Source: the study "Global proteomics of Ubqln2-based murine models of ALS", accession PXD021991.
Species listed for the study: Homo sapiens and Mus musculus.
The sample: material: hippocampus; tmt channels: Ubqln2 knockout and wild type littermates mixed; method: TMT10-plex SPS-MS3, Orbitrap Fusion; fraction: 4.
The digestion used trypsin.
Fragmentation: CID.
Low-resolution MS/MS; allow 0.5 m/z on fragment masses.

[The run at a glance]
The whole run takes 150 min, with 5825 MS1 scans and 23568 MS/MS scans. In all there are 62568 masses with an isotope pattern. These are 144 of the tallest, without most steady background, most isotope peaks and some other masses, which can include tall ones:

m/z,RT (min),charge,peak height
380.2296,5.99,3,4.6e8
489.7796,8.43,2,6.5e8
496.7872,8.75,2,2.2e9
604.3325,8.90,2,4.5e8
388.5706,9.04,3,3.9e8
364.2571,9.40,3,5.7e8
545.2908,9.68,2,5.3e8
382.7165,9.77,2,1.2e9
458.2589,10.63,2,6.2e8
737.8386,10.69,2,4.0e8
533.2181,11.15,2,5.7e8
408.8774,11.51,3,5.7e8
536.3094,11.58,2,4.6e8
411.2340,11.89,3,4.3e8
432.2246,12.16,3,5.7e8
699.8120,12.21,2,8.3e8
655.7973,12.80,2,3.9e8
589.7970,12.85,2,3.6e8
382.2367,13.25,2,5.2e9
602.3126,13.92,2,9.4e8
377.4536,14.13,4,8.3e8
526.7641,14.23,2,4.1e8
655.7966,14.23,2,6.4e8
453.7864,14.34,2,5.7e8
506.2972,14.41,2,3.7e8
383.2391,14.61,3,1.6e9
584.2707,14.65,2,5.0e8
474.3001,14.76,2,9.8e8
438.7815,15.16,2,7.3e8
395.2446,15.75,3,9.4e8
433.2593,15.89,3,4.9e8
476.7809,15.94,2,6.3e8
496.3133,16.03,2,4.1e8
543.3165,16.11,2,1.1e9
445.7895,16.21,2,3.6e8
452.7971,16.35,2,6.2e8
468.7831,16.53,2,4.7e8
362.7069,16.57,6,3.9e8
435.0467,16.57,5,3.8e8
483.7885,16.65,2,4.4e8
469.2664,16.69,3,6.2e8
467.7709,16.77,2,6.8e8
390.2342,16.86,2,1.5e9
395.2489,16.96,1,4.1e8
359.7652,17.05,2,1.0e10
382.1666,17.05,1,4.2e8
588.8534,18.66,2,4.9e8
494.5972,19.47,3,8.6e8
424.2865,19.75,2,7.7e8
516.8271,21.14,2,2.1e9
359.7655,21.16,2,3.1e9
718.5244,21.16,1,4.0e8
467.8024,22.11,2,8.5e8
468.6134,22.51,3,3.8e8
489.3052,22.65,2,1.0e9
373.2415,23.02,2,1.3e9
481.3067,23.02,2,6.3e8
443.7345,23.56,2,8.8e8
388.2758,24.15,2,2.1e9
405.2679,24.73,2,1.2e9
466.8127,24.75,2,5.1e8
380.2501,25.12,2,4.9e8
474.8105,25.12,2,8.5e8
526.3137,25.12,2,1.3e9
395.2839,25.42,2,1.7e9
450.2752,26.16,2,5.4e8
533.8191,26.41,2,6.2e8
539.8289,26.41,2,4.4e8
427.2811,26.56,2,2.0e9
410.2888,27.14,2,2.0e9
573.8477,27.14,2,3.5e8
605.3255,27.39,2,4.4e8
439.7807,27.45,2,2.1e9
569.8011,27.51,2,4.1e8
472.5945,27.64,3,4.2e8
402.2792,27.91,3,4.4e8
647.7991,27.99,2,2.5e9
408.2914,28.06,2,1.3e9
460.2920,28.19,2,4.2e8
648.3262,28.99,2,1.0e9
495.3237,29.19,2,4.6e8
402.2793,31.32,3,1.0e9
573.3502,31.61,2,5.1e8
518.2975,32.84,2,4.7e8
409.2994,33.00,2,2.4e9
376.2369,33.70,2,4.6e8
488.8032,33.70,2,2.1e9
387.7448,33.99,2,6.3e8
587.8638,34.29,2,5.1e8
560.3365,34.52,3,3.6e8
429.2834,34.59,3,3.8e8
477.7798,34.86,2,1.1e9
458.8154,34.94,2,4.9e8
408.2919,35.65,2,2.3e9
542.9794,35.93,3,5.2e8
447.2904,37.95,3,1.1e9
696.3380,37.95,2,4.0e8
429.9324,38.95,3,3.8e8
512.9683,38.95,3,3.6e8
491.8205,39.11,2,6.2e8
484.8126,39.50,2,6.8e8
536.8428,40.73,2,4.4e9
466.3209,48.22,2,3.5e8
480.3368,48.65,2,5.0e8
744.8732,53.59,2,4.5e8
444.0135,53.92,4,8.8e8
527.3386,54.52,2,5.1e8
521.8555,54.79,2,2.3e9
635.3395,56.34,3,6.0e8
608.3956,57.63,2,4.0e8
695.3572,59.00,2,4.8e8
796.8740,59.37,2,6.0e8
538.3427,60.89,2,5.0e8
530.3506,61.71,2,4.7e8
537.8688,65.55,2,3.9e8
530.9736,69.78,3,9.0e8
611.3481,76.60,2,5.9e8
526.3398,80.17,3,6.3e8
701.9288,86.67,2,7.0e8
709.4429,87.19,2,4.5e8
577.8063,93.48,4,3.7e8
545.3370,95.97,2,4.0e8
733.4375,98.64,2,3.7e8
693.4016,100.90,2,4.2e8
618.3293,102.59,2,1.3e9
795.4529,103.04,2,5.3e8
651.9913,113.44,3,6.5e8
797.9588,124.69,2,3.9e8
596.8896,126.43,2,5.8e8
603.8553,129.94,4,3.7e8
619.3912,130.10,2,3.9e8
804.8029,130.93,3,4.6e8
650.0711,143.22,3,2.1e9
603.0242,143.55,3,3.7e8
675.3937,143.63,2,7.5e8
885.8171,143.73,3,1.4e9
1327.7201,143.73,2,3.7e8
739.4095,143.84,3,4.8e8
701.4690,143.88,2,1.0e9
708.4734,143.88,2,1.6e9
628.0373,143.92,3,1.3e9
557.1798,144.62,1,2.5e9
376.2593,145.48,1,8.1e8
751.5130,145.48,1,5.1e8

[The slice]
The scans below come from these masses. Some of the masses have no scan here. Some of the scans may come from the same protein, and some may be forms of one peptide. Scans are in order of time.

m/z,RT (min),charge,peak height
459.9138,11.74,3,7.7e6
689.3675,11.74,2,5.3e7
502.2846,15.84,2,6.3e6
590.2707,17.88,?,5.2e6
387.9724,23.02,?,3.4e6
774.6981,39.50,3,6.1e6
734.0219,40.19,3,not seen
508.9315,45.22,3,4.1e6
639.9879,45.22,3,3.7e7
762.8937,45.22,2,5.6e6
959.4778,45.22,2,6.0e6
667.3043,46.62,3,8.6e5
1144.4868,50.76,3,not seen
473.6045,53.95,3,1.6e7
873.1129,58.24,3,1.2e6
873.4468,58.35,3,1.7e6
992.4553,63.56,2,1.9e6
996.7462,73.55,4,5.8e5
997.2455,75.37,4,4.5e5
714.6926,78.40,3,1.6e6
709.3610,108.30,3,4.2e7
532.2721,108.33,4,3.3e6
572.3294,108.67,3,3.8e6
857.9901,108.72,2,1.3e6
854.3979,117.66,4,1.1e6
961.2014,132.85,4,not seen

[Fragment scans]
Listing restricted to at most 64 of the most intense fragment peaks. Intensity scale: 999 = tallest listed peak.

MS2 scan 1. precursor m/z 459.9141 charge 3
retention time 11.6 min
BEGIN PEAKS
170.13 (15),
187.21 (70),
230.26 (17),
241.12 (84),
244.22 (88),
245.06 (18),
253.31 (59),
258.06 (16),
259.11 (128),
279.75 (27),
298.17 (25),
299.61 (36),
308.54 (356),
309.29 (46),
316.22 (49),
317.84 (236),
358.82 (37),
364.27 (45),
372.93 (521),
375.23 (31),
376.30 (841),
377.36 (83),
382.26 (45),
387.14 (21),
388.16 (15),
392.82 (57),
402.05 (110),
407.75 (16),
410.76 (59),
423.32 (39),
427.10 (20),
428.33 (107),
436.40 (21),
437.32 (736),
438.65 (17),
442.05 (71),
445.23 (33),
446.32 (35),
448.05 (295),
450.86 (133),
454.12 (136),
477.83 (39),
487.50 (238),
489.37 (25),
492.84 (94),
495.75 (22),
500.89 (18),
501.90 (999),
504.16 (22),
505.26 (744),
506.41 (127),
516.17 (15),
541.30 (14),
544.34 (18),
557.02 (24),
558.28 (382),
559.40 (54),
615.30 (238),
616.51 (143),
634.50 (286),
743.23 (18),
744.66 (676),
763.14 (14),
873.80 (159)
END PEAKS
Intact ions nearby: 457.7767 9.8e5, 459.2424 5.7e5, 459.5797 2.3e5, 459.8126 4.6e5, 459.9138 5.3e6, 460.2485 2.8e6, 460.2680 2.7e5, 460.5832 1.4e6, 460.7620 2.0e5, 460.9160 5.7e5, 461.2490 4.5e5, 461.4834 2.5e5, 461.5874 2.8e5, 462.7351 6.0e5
Putative IDs:
1) [+229.1629]-EQAGEEEK[+229.1629] (almost certain, 99%)
Protein: Sodium channel protein type 2 subunit alpha (Scn2a, B1AWN6)
Assigned peaks: {"b7^2": 501.90, "y1": 376.30, "y2": 505.26, "b6^2": 437.32, "b5": 744.66, "b5^2": 372.93, "b3": 558.28, "b4^2": 308.54, "y3": 634.50, "b2 or y2-H2O": 487.50, "b4": 615.30, "y3^2": 317.84, "parent-H2O^3": 454.12, "y2 iso1": 506.41, "y5-H2O^2": 402.05, "b6-H2O^2": 428.33, "b7-H2O^2": 492.84, "b2^2 or y2-H2O^2": 244.22, "y1 iso1": 377.36, "y2^2": 253.31, "y5^2": 410.76, "b3 iso1": 559.40, "y4^2": 382.26, "y6^2": 446.32}

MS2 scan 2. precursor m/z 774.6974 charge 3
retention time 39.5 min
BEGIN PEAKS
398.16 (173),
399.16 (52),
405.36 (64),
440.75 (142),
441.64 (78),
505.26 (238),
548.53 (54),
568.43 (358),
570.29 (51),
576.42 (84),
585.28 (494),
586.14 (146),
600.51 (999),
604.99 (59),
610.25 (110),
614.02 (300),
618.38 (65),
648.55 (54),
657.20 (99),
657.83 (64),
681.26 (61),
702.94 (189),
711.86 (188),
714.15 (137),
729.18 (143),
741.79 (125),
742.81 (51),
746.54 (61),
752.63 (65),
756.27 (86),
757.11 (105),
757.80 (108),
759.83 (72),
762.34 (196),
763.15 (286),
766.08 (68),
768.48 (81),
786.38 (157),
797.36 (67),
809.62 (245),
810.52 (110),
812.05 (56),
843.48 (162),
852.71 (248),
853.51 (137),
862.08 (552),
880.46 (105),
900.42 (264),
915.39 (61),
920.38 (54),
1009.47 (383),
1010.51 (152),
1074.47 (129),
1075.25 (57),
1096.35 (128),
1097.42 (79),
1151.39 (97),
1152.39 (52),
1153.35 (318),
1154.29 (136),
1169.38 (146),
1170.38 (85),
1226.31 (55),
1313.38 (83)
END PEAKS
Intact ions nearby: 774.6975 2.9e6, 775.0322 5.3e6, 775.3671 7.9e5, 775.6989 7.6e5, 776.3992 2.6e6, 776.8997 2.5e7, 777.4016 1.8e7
Putative IDs:
1) [+229.1629]-PAPDAQAESGPGDGGGEPDGGVR (almost certain, 99%)
Protein: La-related protein 1 (Larp1, Q6ZQ58)
Assigned peaks: {"y6": 600.51, "b17^2": 862.08, "y13^2": 585.28, "b8": 1009.47, "b10": 1153.35, "y14^2": 614.02, "y10": 900.42, "b13-H2O^2": 702.94, "b13^2": 711.86, "b2": 398.16, "y9": 843.48, "y8": 786.38, "b8 iso1": 1010.51, "y13": 1169.38, "y7": 729.18, "b10 iso1": 1154.29, "b22^2": 1074.47, "b9": 1096.35, "b4": 610.25, "y17^2": 757.80, "b7": 880.46, "y15^2": 657.20, "y13 iso1": 1170.38, "y13-H2O^2": 576.42, "y15": 1313.38, "b9 iso1": 1097.42, "b15-H2O^2": 759.83, "b16^2": 797.36, "b5": 681.26, "b2 iso1": 399.16}

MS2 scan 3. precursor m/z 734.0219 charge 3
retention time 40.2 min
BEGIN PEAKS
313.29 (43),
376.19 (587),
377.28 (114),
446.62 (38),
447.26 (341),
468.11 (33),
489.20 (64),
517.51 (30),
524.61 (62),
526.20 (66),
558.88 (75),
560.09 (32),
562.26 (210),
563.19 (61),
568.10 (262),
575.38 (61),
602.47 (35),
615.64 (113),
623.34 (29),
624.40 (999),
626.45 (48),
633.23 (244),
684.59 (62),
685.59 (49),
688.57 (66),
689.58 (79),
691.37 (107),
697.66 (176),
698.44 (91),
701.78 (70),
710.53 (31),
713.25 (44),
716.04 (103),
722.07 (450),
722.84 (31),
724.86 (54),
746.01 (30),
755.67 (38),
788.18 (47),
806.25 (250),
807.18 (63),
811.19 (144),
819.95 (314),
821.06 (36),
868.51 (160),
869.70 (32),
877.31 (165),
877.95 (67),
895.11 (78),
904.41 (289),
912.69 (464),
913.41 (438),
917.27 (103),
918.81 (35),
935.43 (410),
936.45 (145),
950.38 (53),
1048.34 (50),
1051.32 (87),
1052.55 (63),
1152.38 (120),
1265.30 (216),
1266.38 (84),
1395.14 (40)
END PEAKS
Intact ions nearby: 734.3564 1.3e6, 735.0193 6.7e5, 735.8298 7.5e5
Putative IDs:
1) [+229.1629]-ESSDSTNTTIEDEDAK[+229.1629] (almost certain, 99%)
Protein: Calcium/calmodulin-dependent protein kinase type II subunit beta (Camk2b, P28652)
Assigned peaks: {"b10-H2O^2": 624.40, "y1": 376.19, "b15^2": 912.69, "y6": 935.43, "y2": 447.26, "b13^2": 819.95, "b9-H2O^2 or b9-NH3^2": 568.10, "y5": 806.25, "b10^2": 633.23, "b10": 1265.30, "y3": 562.26, "b11^2": 697.66, "b14^2": 877.31, "b14-H2O^2": 868.51, "y6 iso1": 936.45, "b13-H2O^2 or b13-NH3^2": 811.19, "b9": 1152.38, "y1 iso1": 377.28, "y4": 691.37, "y6-H2O": 917.27, "b8": 1051.32, "b10 iso1": 1266.38, "b8^2": 526.20, "y5 iso1": 807.18, "y3 iso1": 563.19, "y8^2": 575.38, "b7": 950.38, "y7": 1048.34, "y6^2": 468.11}

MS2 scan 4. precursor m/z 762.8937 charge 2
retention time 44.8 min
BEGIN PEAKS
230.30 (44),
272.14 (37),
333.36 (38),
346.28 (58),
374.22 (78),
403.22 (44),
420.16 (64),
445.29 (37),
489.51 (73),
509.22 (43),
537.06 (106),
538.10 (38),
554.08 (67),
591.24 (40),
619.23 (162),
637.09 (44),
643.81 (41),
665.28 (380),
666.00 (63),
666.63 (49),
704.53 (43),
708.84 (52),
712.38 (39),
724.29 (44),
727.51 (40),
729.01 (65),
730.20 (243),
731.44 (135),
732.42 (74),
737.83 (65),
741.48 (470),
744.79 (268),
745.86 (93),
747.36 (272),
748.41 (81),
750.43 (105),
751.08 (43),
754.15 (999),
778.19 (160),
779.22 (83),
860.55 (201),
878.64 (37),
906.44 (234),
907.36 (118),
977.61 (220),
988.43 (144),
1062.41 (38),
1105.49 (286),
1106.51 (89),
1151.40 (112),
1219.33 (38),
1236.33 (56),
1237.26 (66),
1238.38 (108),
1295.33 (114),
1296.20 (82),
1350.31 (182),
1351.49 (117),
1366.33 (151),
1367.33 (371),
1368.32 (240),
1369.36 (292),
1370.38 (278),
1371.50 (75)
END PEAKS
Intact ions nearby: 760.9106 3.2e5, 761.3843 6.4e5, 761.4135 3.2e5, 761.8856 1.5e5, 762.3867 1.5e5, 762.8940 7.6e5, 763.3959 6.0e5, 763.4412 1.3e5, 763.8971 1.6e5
Putative IDs:
1) [+229.1629]-GSYQLQAQMNR (almost certain, 99%)
Protein: WD repeat-containing protein 13 (Wdr13, Q91V09)
Assigned peaks: {"parent-H2O^2": 754.15, "b4": 665.28, "b8": 1105.49, "y6": 747.36, "y6-NH3": 730.20, "b6": 906.44, "b7": 977.61, "y7": 860.55, "y5": 619.23, "b5": 778.19, "y8": 988.43, "b6 iso1": 907.36, "y9": 1151.40, "y10": 1238.38, "b3": 537.06, "a5": 750.43, "b8 iso1": 1106.51, "b5 iso1": 779.22, "y6 iso1": 748.41, "y3": 420.16, "a2": 346.28, "y3-NH3": 403.22, "a3": 509.22, "b3 iso1": 538.10, "y2-NH3": 272.14}

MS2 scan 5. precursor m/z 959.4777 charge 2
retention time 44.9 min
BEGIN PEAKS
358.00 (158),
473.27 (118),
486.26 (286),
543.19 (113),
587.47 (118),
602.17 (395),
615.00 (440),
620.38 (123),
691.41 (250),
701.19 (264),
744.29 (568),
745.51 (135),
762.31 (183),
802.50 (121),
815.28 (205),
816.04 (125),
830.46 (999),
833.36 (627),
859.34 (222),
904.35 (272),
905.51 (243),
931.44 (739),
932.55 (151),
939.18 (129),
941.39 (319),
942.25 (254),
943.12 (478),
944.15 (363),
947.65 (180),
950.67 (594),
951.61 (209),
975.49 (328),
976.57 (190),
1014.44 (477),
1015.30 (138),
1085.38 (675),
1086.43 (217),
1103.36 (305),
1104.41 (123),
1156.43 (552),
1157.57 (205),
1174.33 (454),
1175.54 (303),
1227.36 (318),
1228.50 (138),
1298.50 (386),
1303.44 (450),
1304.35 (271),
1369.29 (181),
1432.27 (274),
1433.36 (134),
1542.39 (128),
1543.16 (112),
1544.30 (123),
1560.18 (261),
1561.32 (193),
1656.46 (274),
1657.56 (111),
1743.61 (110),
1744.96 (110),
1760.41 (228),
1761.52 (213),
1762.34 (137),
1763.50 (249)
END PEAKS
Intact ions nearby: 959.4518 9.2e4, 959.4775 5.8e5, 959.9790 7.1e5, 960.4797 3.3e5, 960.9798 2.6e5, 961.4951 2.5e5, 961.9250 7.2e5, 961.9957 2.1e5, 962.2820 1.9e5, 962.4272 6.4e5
Putative IDs:
1) [+229.1629]-QQEEAQAAAAAASAESR (almost certain, 99%)
Protein: Sodium channel protein type 2 subunit alpha (Scn2a, B1AWN6)
Assigned peaks: {"b8": 1085.38, "y9": 833.36, "parent-H2O^2": 950.67, "b4": 744.29, "b9": 1156.43, "b6": 943.12, "b7": 1014.44, "y13": 1174.33, "y14": 1303.44, "b3": 615.00, "b11": 1298.50, "b6 iso1": 944.15, "y11": 975.49, "b10": 1227.36, "y12": 1103.36, "b2": 486.26, "b15": 1656.46, "y15": 1432.27, "y10": 904.35, "y14 iso1": 1304.35, "y7": 691.41, "b8 iso1": 1086.43, "b5": 815.28, "b9 iso1": 1157.57, "y11 iso1": 976.57, "y8": 762.31, "b1": 358.00, "b7 iso1": 1015.30, "b10 iso1": 1228.50, "y15 iso1": 1433.36, "y12 iso1": 1104.41, "y6": 620.38, "b15 iso1": 1657.56, "b16": 1743.61}

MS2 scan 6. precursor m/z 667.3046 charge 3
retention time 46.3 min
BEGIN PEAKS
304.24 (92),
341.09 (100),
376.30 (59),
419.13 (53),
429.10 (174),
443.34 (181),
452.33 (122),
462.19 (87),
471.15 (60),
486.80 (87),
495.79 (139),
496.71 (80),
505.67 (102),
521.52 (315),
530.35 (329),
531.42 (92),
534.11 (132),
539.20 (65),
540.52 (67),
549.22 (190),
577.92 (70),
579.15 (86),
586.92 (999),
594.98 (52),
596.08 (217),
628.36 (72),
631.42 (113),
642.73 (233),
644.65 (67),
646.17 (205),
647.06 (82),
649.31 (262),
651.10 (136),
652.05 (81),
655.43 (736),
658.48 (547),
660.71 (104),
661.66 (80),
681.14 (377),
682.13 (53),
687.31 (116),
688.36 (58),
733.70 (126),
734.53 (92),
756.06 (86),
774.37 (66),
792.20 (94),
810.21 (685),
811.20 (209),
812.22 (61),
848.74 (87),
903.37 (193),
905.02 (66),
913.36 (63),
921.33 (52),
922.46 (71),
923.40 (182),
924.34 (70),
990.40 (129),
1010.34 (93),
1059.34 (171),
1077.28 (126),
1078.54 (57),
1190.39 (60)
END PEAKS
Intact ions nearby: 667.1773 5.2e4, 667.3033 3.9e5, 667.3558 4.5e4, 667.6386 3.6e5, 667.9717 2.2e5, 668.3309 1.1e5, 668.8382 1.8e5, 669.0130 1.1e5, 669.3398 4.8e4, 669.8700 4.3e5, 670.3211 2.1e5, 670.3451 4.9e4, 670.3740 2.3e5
Putative IDs:
1) [+229.1629]-QLSESESSLEM[+15.9949]DDER (almost certain, 99%)
Protein: Coiled-coil domain-containing protein 6 (Ccdc6, D3YZP9)
Assigned peaks: {"b9-H2O^2": 586.92, "y6": 810.21, "y5": 681.14, "a3 or b8-H2O^2": 530.35, "y6 iso1": 811.20, "b6": 903.37, "y9^2": 549.22, "y7": 923.40, "b7^2": 495.79, "y4": 534.11, "b7": 990.40, "b11^2": 733.70, "b6^2": 452.33, "b4": 687.31, "b10^2": 660.71, "y8^2": 505.67, "y5^2": 341.09, "y6-H2O": 792.20, "y8": 1010.34, "y7^2": 462.19, "b13^2": 848.74, "b7-H2O^2": 486.80, "y7 iso1": 924.34, "b5": 774.37, "b8^2": 539.20, "b14^2": 913.36, "b9": 1190.39, "b2": 471.15, "b4 iso1": 688.36, "y3": 419.13, "y5 iso1": 682.13}

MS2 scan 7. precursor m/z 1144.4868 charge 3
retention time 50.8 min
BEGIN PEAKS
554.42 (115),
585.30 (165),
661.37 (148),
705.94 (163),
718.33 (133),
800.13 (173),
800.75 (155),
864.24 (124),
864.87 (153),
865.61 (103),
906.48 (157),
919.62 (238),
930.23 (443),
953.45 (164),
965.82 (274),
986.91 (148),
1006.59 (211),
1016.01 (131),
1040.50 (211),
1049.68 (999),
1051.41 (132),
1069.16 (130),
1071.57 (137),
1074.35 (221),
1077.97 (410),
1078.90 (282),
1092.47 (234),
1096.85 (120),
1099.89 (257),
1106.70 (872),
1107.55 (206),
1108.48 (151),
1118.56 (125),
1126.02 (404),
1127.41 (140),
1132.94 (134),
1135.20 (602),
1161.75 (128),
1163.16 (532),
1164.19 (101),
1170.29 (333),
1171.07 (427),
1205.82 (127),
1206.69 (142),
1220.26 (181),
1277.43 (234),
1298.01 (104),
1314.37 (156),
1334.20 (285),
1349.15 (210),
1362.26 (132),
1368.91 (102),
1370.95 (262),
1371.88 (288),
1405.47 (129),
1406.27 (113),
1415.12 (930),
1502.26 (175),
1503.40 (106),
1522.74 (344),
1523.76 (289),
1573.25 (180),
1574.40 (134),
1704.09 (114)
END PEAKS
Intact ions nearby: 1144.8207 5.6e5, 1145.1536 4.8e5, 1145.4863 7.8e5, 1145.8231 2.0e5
Putative IDs:
1) [+42.0106]-ADSASESDTDAAGGGPAAMQSSC[+57.0215]SATSGGSGGGGGGK[+229.1629] (almost certain, 99%)
Protein: Coiled-coil domain-containing protein 6 (Ccdc6, D3YZP9)
Assigned peaks: {"y22^2": 1049.68, "y24^2": 1106.70, "y25^2": 1135.20, "b25^2": 1163.16, "y19^2": 930.23, "y23^2": 1077.97, "y25-H2O^2": 1126.02, "y26^2": 1170.29, "y30^2": 1371.88, "y20^2": 965.82, "y10": 919.62, "b14": 1277.43, "b11": 1092.47, "b11-H2O": 1074.35, "y11": 1006.59, "b6-H2O": 585.30, "b9": 906.48, "y29^2 or b29^2": 1314.37, "y18^2": 864.87, "y6": 661.37, "b24^2": 1127.41, "y7": 718.33, "b24-H2O^2": 1118.56, "y12^2": 554.42}

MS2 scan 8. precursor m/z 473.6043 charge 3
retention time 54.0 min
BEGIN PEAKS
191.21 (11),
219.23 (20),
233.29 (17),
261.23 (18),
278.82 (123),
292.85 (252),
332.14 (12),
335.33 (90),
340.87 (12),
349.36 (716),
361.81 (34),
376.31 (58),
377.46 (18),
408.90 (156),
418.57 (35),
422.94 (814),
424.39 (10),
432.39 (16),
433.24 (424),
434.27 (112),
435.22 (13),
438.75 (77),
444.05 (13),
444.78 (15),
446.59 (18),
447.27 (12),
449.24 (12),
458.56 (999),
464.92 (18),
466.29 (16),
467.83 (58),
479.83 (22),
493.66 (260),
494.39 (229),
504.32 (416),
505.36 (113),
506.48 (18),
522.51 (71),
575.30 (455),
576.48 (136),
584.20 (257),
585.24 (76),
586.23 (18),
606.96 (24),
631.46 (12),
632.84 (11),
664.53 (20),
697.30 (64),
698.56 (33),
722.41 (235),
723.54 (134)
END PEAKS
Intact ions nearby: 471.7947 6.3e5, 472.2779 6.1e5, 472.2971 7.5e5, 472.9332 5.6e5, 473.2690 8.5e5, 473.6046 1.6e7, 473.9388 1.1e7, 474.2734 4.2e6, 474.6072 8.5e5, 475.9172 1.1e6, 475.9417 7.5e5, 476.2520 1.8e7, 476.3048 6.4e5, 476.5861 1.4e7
Putative IDs:
1) [+229.1629]-GC[+57.0215]HLFAAGK[+229.1629] (almost certain, 99%)
Protein: Citron Rho-interacting kinase (Cit, P49025)
Assigned peaks: {"b6^2": 458.56, "b5^2": 422.94, "b4^2": 349.36, "y4": 575.30, "y2": 433.24, "y3": 504.32, "b7^2": 493.66, "b3": 584.20, "b3^2": 292.85, "y5": 722.41, "y4 iso1": 576.48, "y5 iso1": 723.54, "y3 iso1": 505.36, "y2 iso1": 434.27, "b3 iso1": 585.24, "b8^2": 522.51, "b4": 697.30, "y1": 376.31, "y5^2": 361.81, "y1 iso1": 377.46}

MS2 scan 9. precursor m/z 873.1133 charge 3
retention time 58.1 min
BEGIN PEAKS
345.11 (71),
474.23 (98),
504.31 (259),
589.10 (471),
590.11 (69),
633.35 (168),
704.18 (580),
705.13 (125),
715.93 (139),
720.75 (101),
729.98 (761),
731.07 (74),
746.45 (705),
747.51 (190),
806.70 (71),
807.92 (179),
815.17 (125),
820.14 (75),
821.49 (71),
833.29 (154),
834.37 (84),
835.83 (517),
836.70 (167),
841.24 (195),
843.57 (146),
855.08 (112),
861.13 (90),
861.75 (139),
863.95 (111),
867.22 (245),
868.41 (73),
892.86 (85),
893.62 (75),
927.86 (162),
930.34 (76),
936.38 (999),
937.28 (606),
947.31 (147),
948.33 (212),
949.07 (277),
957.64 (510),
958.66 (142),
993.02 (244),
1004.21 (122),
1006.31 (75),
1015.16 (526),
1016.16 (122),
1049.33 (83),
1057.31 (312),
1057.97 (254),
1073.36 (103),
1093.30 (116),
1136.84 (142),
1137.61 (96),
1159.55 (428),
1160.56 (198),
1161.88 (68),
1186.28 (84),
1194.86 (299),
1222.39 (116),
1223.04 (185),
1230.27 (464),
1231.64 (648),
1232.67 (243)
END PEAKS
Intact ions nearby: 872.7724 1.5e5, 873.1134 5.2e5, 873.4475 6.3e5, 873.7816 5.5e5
Putative IDs:
1) [+229.1629]-DEDDENGPK[+229.1629]PNSDLEAGK[+229.1629] (almost certain, 99%)
Protein: Sodium channel protein type 2 subunit alpha (Scn2a, B1AWN6)
Assigned peaks: {"b13^2": 936.38, "b9^2": 729.98, "y5": 746.45, "b4": 704.18, "y15^2": 1015.16, "y12^2 or b11^2": 835.83, "y14^2": 957.64, "b3": 589.10, "y9": 1159.55, "b15^2": 1057.31, "y3": 504.31, "parent-H2O^3": 867.22, "b14^2": 993.02, "y7": 948.33, "y9 iso1": 1160.56, "y5 iso1": 747.51, "y11^2": 807.92, "y4": 633.35, "b5": 833.29, "b6": 947.31, "b5-H2O": 815.17, "b4 iso1": 705.13, "b7": 1004.21, "b16^2": 1093.30, "a8": 1073.36, "b9-H2O^2": 720.75, "b2": 474.23, "y13^2": 892.86, "b5 iso1": 834.37, "b1": 345.11, "b3 iso1": 590.11}

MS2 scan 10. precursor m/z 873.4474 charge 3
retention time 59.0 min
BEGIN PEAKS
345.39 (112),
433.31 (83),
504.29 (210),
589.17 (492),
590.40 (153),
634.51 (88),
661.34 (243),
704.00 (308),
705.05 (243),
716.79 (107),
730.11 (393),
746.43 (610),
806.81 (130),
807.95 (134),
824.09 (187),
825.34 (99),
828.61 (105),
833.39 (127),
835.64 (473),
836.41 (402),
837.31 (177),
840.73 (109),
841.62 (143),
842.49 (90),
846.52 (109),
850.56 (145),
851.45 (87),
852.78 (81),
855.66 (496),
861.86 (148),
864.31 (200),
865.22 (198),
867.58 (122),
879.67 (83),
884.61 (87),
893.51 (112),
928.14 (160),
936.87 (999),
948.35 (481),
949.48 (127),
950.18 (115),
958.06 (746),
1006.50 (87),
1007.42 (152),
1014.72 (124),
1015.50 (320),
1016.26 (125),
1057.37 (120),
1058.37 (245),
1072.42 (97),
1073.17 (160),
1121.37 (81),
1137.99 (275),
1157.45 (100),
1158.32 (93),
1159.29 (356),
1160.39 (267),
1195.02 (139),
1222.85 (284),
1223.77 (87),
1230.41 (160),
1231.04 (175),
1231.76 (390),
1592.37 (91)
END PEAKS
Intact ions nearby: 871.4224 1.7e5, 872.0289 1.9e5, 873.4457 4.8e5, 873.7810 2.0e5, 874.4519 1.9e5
Relative to scan 9, the neutral mass is about 1.00 Da heavier. The peaks in common include that scan's b9^2, b13^2, y3, y5, y7, y11^2, y14^2 and y15^2.
Putative IDs:
1) [+229.1629]-DEDDENGPK[+229.1629]PN[+0.9840]SDLEAGK[+229.1629] (more likely than not, 80%)
2) [+229.1629]-DEDDEN[+0.9840]GPK[+229.1629]PNSDLEAGK[+229.1629] (less likely, 10%)
Protein: Sodium channel protein type 2 subunit alpha (Scn2a, B1AWN6)
Assigned peaks, assuming the first: {"b13^2": 936.87, "y14^2": 958.06, "y5": 746.43, "b3": 589.17, "y7": 948.35, "b11^2": 835.64, "b9^2": 730.11, "y15^2": 1015.50, "b4": 704.00, "y17^2": 1137.99, "b15^2": 1058.37, "y3": 504.29, "y16^2": 1073.17, "y11^2": 807.95, "b5": 833.39, "y7 iso1": 949.48, "parent-H2O^3": 867.58, "y13^2": 893.51, "y13-H2O^2": 884.61, "y2": 433.31, "b12^2": 879.67}

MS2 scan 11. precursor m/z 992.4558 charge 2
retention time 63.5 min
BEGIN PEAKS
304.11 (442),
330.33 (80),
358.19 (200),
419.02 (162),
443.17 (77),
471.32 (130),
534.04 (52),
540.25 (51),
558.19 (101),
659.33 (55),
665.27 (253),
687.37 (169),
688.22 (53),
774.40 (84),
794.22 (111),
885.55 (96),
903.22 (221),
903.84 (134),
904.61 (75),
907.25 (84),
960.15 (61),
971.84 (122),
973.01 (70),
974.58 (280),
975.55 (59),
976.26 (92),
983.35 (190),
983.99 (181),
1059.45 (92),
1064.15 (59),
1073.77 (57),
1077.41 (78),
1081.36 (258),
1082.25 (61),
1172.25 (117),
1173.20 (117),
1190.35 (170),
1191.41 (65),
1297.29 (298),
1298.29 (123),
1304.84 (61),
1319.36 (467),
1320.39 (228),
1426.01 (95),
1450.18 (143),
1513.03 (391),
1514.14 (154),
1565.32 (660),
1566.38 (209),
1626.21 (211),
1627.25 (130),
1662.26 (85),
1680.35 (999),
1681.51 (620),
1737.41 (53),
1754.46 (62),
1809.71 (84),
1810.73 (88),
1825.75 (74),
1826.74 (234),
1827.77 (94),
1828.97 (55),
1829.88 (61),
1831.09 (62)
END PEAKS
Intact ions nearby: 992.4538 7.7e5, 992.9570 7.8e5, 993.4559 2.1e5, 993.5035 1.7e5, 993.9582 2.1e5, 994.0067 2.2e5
Against scan 6, the neutral mass is about 15.99 Da lighter. Shared peaks include scan 6's b2, b4, b5, b6, b9, y3 and y4. Shifted by that mass: that scan's y5 to 665.27, y6 to 794.22, y7 to 907.25.
Putative IDs:
1) [+229.1629]-QLSESESSLEMDDER (almost certain, 99%)
Protein: Coiled-coil domain-containing protein 6 (Ccdc6, D3YZP9)
Assigned peaks: {"b13": 1680.35, "b12": 1565.32, "b13 iso1": 1681.51, "b10": 1319.36, "y2": 304.11, "y11": 1297.29, "y9": 1081.36, "y5": 665.27, "b10 iso1": 1320.39, "b6": 903.22, "b12 iso1": 1566.38, "b1": 358.19, "parent-H2O^2": 983.35, "b9": 1190.35, "b4": 687.37, "y3": 419.02, "b2": 471.32, "y11 iso1": 1298.29, "y6": 794.22, "b3": 558.19, "b8-H2O": 1059.45, "y8-H2O": 976.26, "b14 iso1": 1810.73, "y7": 907.25, "b14": 1809.71, "b5": 774.40, "b8": 1077.41, "a2": 443.17, "b9 iso1": 1191.41, "y9 iso1": 1082.25, "y9-NH3": 1064.15, "a4": 659.33, "b4 iso1": 688.22, "y4": 534.04, "b3-H2O": 540.25}

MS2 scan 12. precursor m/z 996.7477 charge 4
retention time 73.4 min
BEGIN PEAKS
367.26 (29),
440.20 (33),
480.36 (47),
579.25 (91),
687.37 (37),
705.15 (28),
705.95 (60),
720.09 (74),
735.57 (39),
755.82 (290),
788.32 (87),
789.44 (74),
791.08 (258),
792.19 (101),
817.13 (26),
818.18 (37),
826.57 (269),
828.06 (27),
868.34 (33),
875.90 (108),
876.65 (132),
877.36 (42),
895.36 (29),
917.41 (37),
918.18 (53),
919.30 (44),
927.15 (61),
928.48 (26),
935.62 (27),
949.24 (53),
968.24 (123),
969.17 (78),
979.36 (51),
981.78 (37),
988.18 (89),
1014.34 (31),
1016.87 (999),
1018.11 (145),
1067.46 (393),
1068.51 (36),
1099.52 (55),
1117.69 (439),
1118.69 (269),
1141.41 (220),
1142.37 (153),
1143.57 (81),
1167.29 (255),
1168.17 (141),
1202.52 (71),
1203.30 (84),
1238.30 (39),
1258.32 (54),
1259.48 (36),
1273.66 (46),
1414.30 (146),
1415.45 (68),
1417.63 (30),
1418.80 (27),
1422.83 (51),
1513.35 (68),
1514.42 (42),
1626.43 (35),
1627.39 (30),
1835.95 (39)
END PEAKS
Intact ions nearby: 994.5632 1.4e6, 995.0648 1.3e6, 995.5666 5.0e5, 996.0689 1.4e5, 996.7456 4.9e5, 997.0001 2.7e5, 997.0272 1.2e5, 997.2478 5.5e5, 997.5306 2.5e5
Putative IDs:
1) [+229.1629]-AQEETPQQPEAAAAVTTPVTPAGHSHPETN[+0.9840]SNEK[+229.1629] (more likely than not, 70%)
2) [+229.1629]-AQEETPQQPEAAAAVTTPVTPAGHSHPETNSN[+0.9840]EK[+229.1629] (less likely, 15%)
Protein: Erythrocyte membrane protein band 4.1 like 1 (Epb41l1, E9PV14)
Assigned peaks, assuming the first: {"y17^2": 1016.87, "y19^2": 1117.69, "y18^2": 1067.46, "y11^2 or b12^2": 755.82, "b14^2": 826.57, "b13^2": 791.08, "y20^2": 1167.29, "b8": 1141.41, "b8 iso1": 1142.37, "y16^2 or b17-H2O^2": 968.24, "b15^2": 875.90, "b5": 788.32, "y21^2": 1202.52, "y23^2": 1273.66, "y15": 1835.95, "b4": 687.37}

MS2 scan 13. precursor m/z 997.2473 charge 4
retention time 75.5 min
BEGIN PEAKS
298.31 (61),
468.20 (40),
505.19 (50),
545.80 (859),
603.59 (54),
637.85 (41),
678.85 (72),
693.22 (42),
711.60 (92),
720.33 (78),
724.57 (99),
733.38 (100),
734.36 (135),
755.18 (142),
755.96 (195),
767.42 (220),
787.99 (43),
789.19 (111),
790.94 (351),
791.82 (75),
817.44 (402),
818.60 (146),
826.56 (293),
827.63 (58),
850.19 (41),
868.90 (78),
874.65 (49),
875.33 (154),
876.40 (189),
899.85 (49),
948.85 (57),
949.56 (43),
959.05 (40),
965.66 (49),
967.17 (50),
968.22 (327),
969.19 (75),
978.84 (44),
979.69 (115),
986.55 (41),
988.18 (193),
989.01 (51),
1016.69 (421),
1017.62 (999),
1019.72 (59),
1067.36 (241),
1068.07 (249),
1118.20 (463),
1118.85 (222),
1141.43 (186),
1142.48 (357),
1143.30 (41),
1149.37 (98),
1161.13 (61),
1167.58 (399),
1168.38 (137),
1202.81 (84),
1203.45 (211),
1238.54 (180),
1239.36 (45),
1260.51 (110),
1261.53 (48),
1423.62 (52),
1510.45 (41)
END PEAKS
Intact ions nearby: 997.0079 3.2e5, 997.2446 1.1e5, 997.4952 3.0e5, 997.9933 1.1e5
Putative IDs: not identified

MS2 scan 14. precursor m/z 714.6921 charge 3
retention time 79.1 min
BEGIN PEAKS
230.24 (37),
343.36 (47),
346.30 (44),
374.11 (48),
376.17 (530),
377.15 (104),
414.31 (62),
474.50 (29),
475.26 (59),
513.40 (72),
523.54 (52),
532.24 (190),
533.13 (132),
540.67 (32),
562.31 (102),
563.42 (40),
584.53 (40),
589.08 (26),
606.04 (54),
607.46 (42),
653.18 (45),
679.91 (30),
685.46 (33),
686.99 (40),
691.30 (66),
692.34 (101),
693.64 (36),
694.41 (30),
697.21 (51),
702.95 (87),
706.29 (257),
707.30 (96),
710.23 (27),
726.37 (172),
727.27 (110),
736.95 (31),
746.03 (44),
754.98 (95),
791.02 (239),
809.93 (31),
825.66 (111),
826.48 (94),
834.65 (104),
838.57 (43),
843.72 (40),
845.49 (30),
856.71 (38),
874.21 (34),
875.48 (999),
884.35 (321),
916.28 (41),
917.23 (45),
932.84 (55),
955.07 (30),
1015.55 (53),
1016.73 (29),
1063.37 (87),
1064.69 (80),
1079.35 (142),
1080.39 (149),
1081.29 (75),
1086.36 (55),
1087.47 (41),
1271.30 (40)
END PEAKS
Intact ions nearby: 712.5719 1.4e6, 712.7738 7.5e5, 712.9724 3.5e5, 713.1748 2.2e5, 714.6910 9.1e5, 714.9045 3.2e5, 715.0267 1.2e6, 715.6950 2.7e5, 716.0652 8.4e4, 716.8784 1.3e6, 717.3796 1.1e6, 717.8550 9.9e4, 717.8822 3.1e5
Putative IDs:
1) [+229.1629]-GAC[+57.0215]STPEM[+15.9949]PQFESVK[+229.1629] (almost certain, 99%)
Protein: Erythrocyte membrane protein band 4.1 like 1 (Epb41l1, E9PV14)
Assigned peaks: {"y1": 376.17, "b14^2": 884.35, "b5": 706.29, "b12^2": 791.02, "y7^2": 532.24, "b11^2": 726.37, "b8": 1079.35, "y1 iso1": 377.15, "b13^2": 834.65, "y3": 562.31, "b5 iso1": 707.30, "y7": 1063.37, "y4": 691.30, "y2": 475.26, "y3 iso1": 563.42}

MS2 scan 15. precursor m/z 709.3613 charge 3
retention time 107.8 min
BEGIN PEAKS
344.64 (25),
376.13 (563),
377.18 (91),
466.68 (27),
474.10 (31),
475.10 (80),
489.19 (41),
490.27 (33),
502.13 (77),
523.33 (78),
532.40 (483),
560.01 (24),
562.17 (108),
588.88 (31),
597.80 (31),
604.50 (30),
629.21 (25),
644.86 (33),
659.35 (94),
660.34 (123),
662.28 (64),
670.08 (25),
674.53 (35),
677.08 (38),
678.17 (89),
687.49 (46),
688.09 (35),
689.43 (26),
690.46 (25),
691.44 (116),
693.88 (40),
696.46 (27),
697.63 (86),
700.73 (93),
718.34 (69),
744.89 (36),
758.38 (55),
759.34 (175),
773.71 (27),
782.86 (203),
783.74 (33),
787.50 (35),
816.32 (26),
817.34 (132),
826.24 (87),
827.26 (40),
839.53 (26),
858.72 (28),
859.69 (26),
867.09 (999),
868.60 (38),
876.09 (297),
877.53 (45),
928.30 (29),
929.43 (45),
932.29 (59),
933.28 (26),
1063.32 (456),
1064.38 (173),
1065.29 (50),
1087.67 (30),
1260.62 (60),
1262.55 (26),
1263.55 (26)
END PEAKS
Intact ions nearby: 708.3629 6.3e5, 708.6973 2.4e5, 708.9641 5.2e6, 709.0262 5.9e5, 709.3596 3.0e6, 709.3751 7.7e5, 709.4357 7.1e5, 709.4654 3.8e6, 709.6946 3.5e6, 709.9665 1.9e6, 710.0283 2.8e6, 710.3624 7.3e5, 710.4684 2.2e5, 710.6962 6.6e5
Against scan 14, this peptide measures about 15.99 Da lighter. The peaks in common include scan 14's y1, y2, y3 and y4. Moved by the same mass, divided by the ion's charge: that scan's b11^2 to 718.34, b12^2 to 782.86, b13^2 to 826.24.
Putative IDs:
1) [+229.1629]-GAC[+57.0215]STPEMPQFESVK[+229.1629] (almost certain, 99%)
Protein: Erythrocyte membrane protein band 4.1 like 1 (Epb41l1, E9PV14)
Assigned peaks: {"b14-H2O^2": 867.09, "y1": 376.13, "y7^2 or b8^2": 532.40, "b8 or y7": 1063.32, "b14^2 or y13-H2O^2": 876.09, "b12^2": 782.86, "b13-H2O^2": 817.34, "y4": 691.44, "y3": 562.17, "y1 iso1": 377.18, "a5": 678.17, "b13^2": 826.24, "y2": 475.10, "b11^2": 718.34, "y9^2": 662.28, "b7": 932.29, "y8^2": 597.80, "b7^2": 466.68, "b7 iso1": 933.28}

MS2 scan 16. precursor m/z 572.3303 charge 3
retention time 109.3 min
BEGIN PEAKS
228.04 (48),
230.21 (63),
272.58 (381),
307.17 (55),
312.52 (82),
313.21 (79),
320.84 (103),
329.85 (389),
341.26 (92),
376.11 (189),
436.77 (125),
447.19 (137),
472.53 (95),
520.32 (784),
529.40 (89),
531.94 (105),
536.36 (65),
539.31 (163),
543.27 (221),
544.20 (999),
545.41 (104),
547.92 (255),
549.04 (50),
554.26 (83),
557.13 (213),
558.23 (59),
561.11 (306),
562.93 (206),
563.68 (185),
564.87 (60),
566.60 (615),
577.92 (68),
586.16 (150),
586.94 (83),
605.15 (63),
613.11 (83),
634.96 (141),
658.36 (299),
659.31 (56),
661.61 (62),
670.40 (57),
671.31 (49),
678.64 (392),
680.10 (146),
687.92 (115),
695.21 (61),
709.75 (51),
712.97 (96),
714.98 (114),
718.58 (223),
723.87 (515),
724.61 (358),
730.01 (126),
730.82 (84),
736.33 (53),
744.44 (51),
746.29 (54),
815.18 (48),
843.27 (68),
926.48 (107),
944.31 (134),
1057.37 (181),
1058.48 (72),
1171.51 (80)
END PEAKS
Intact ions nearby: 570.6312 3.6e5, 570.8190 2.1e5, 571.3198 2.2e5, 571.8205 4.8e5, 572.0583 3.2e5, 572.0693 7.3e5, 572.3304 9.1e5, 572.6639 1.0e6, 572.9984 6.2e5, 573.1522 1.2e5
Putative IDs:
1) NLINQM[+15.9949]LTINPAK[+229.1629] (almost certain, 99%)
Protein: Calcium/calmodulin-dependent protein kinase type II subunit beta (Camk2b, P28652) (or a close relative)
Assigned peaks: {"y3": 544.20, "b9-H2O^2": 520.32, "y4^2": 329.85, "y3^2": 272.58, "y4": 658.36, "y1": 376.11, "b9": 1057.37, "b10^2": 586.16, "b11^2": 634.96, "y2": 447.19, "b8": 944.31, "y6^2": 436.77, "y10^2": 687.92, "b8^2": 472.53, "b9^2": 529.40, "b10": 1171.51, "a3": 313.21, "b9 iso1": 1058.48, "b7": 843.27, "b12^2": 670.40, "y4 iso1": 659.31, "y11^2": 744.44, "b2": 228.04}

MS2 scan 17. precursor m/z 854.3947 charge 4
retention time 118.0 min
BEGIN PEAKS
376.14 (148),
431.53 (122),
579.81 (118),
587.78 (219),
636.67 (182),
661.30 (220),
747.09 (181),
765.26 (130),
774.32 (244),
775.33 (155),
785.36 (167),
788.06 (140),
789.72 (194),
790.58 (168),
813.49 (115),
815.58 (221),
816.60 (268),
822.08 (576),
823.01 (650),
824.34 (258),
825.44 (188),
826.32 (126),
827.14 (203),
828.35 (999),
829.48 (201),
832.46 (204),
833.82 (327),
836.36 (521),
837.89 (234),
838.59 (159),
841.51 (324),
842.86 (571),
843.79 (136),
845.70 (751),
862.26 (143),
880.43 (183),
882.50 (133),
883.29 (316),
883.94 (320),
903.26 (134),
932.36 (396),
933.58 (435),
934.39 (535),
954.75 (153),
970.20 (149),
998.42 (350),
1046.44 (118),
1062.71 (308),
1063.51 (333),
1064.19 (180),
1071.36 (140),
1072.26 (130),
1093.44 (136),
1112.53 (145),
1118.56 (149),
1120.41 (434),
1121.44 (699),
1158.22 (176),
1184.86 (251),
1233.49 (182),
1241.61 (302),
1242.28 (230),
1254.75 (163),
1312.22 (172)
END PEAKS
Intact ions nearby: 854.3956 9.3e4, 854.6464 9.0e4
Putative IDs:
1) [+229.1629]-QGMDLSANQDEETDQETFQLEIDRDTR at M+1 (more likely than not, 65%)
2) [+229.1629]-QGMDLSANQDEETDQ[+0.9840]ETFQLEIDRDTR (less likely, 10%)
3) [+229.1629]-QGMDLSANQDEETDQETFQ[+0.9840]LEIDRDTR (less likely, 10%)
Protein: Fascin (Fscn1, Q61553)
Assigned peaks, assuming the first: {"y20^3": 828.35, "y15^2": 934.39, "y18^2": 1120.41, "b7": 932.36, "y16^2": 998.42, "y14^2": 883.29, "y17^2": 1062.71, "y20^2": 1241.61, "y19^2": 1184.86, "b5": 774.32, "b4": 661.30, "b14^2": 882.50, "b8": 1046.44}

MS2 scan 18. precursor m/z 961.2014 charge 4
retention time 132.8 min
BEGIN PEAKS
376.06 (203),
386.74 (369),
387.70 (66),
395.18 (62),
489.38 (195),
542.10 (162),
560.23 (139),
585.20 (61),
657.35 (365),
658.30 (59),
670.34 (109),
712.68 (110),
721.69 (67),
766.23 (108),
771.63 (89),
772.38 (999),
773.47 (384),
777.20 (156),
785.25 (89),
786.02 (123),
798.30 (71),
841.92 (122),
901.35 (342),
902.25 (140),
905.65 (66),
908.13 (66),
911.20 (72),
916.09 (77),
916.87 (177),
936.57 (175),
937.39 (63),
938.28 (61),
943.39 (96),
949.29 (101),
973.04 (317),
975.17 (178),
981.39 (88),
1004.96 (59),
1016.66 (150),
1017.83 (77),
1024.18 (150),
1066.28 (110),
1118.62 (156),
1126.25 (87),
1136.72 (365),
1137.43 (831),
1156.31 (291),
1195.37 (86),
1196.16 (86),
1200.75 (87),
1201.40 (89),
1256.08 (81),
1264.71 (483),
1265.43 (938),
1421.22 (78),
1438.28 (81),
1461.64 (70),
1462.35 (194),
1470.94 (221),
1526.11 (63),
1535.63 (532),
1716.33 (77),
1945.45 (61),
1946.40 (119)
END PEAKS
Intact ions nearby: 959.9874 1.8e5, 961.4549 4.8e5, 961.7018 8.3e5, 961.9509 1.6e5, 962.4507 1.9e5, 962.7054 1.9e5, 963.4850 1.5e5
Putative IDs:
1) [+229.1629]-YDEEGGGEEDQDYDLSQLQQPDTVEPDAIK[+229.1629] (almost certain, 99%)
Protein: Cadherin-2 (Cdh2, P15116)
Assigned peaks: {"y5": 772.38, "b20^2": 1265.43, "b18^2": 1137.43, "b25^2": 1535.63, "y5 iso1": 773.47, "y5^2": 386.74, "y10^2 or y4-H2O": 657.35, "y6": 901.35, "b15^2": 973.04, "b24^2": 1470.94, "y1": 376.06, "y2": 489.38, "b24-H2O^2": 1462.35, "b12^2": 777.20, "b16^2": 1016.66, "y6 iso1": 902.25, "y3": 560.23, "y13^2": 841.92, "b8": 1066.28, "b4": 766.23, "y15^2": 949.29, "y12^2": 785.25, "b19^2": 1201.40, "b9": 1195.37, "b20-H2O^2": 1256.08, "b11": 1438.28}

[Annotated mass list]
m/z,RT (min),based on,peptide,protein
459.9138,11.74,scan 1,[+229.1629]-EQAGEEEK[+229.1629],Scn2a
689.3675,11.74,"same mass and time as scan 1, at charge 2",[+229.1629]-EQAGEEEK[+229.1629],Scn2a
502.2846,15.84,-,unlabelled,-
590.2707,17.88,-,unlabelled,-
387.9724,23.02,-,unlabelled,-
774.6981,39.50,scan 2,[+229.1629]-PAPDAQAESGPGDGGGEPDGGVR,Larp1
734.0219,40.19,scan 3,[+229.1629]-ESSDSTNTTIEDEDAK[+229.1629],Camk2b
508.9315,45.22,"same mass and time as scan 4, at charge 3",[+229.1629]-GSYQLQAQMNR,Wdr13
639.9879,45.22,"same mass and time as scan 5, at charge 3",[+229.1629]-QQEEAQAAAAAASAESR,Scn2a
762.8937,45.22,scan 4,[+229.1629]-GSYQLQAQMNR,Wdr13
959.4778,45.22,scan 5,[+229.1629]-QQEEAQAAAAAASAESR,Scn2a
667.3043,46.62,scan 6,[+229.1629]-QLSESESSLEM[+15.9949]DDER,Ccdc6
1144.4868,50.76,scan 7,[+42.0106]-ADSASESDTDAAGGGPAAMQSSC[+57.0215]SATSGGSGGGGGGK[+229.1629],Ccdc6
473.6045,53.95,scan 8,[+229.1629]-GC[+57.0215]HLFAAGK[+229.1629],Cit
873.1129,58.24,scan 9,[+229.1629]-DEDDENGPK[+229.1629]PNSDLEAGK[+229.1629],Scn2a
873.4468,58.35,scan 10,[+229.1629]-DEDDENGPK[+229.1629]PN[+0.9840]SDLEAGK[+229.1629] (uncertain),Scn2a
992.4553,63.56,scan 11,[+229.1629]-QLSESESSLEMDDER,Ccdc6
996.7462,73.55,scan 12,[+229.1629]-AQEETPQQPEAAAAVTTPVTPAGHSHPETN[+0.9840]SNEK[+229.1629] (site uncertain),Epb41l1
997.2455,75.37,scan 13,unlabelled,-
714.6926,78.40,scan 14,[+229.1629]-GAC[+57.0215]STPEM[+15.9949]PQFESVK[+229.1629],Epb41l1
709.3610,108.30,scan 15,[+229.1629]-GAC[+57.0215]STPEMPQFESVK[+229.1629],Epb41l1
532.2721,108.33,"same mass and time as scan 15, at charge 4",[+229.1629]-GAC[+57.0215]STPEMPQFESVK[+229.1629],Epb41l1
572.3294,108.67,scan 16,NLINQM[+15.9949]LTINPAK[+229.1629],Camk2b (or a close relative)
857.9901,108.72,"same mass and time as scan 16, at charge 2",NLINQM[+15.9949]LTINPAK[+229.1629],Camk2b (or a close relative)
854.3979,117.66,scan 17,[+229.1629]-QGMDLSANQDEETDQETFQLEIDRDTR at M+1 (modification uncertain),Fscn1
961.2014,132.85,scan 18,[+229.1629]-YDEEGGGEEDQDYDLSQLQQPDTVEPDAIK[+229.1629],Cdh2

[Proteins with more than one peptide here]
- Scans 1, 5, 9 and 10: 3 peptides of Sodium channel protein type 2 subunit alpha (Scn2a, B1AWN6). These scans cover residues 43-60, 456-472 and 512-519 of its 2006 residues.
- Scans 3 and 16: 2 peptides of Calcium/calmodulin-dependent protein kinase type II subunit beta (Camk2b, P28652). These scans cover residues 247-259 and 393-408 of its 542 residues. 1 of the peptides could also come from a close relative.
- Scans 6, 7 and 11: 2 peptides of Coiled-coil domain-containing protein 6 (Ccdc6, D3YZP9). These scans cover residues 2-38 and 314-328 of its 469 residues.
- Scans 12, 14 and 15: 2 peptides of Erythrocyte membrane protein band 4.1 like 1 (Epb41l1, E9PV14). These scans cover residues 14-47 and 1358-1372 of its 1556 residues.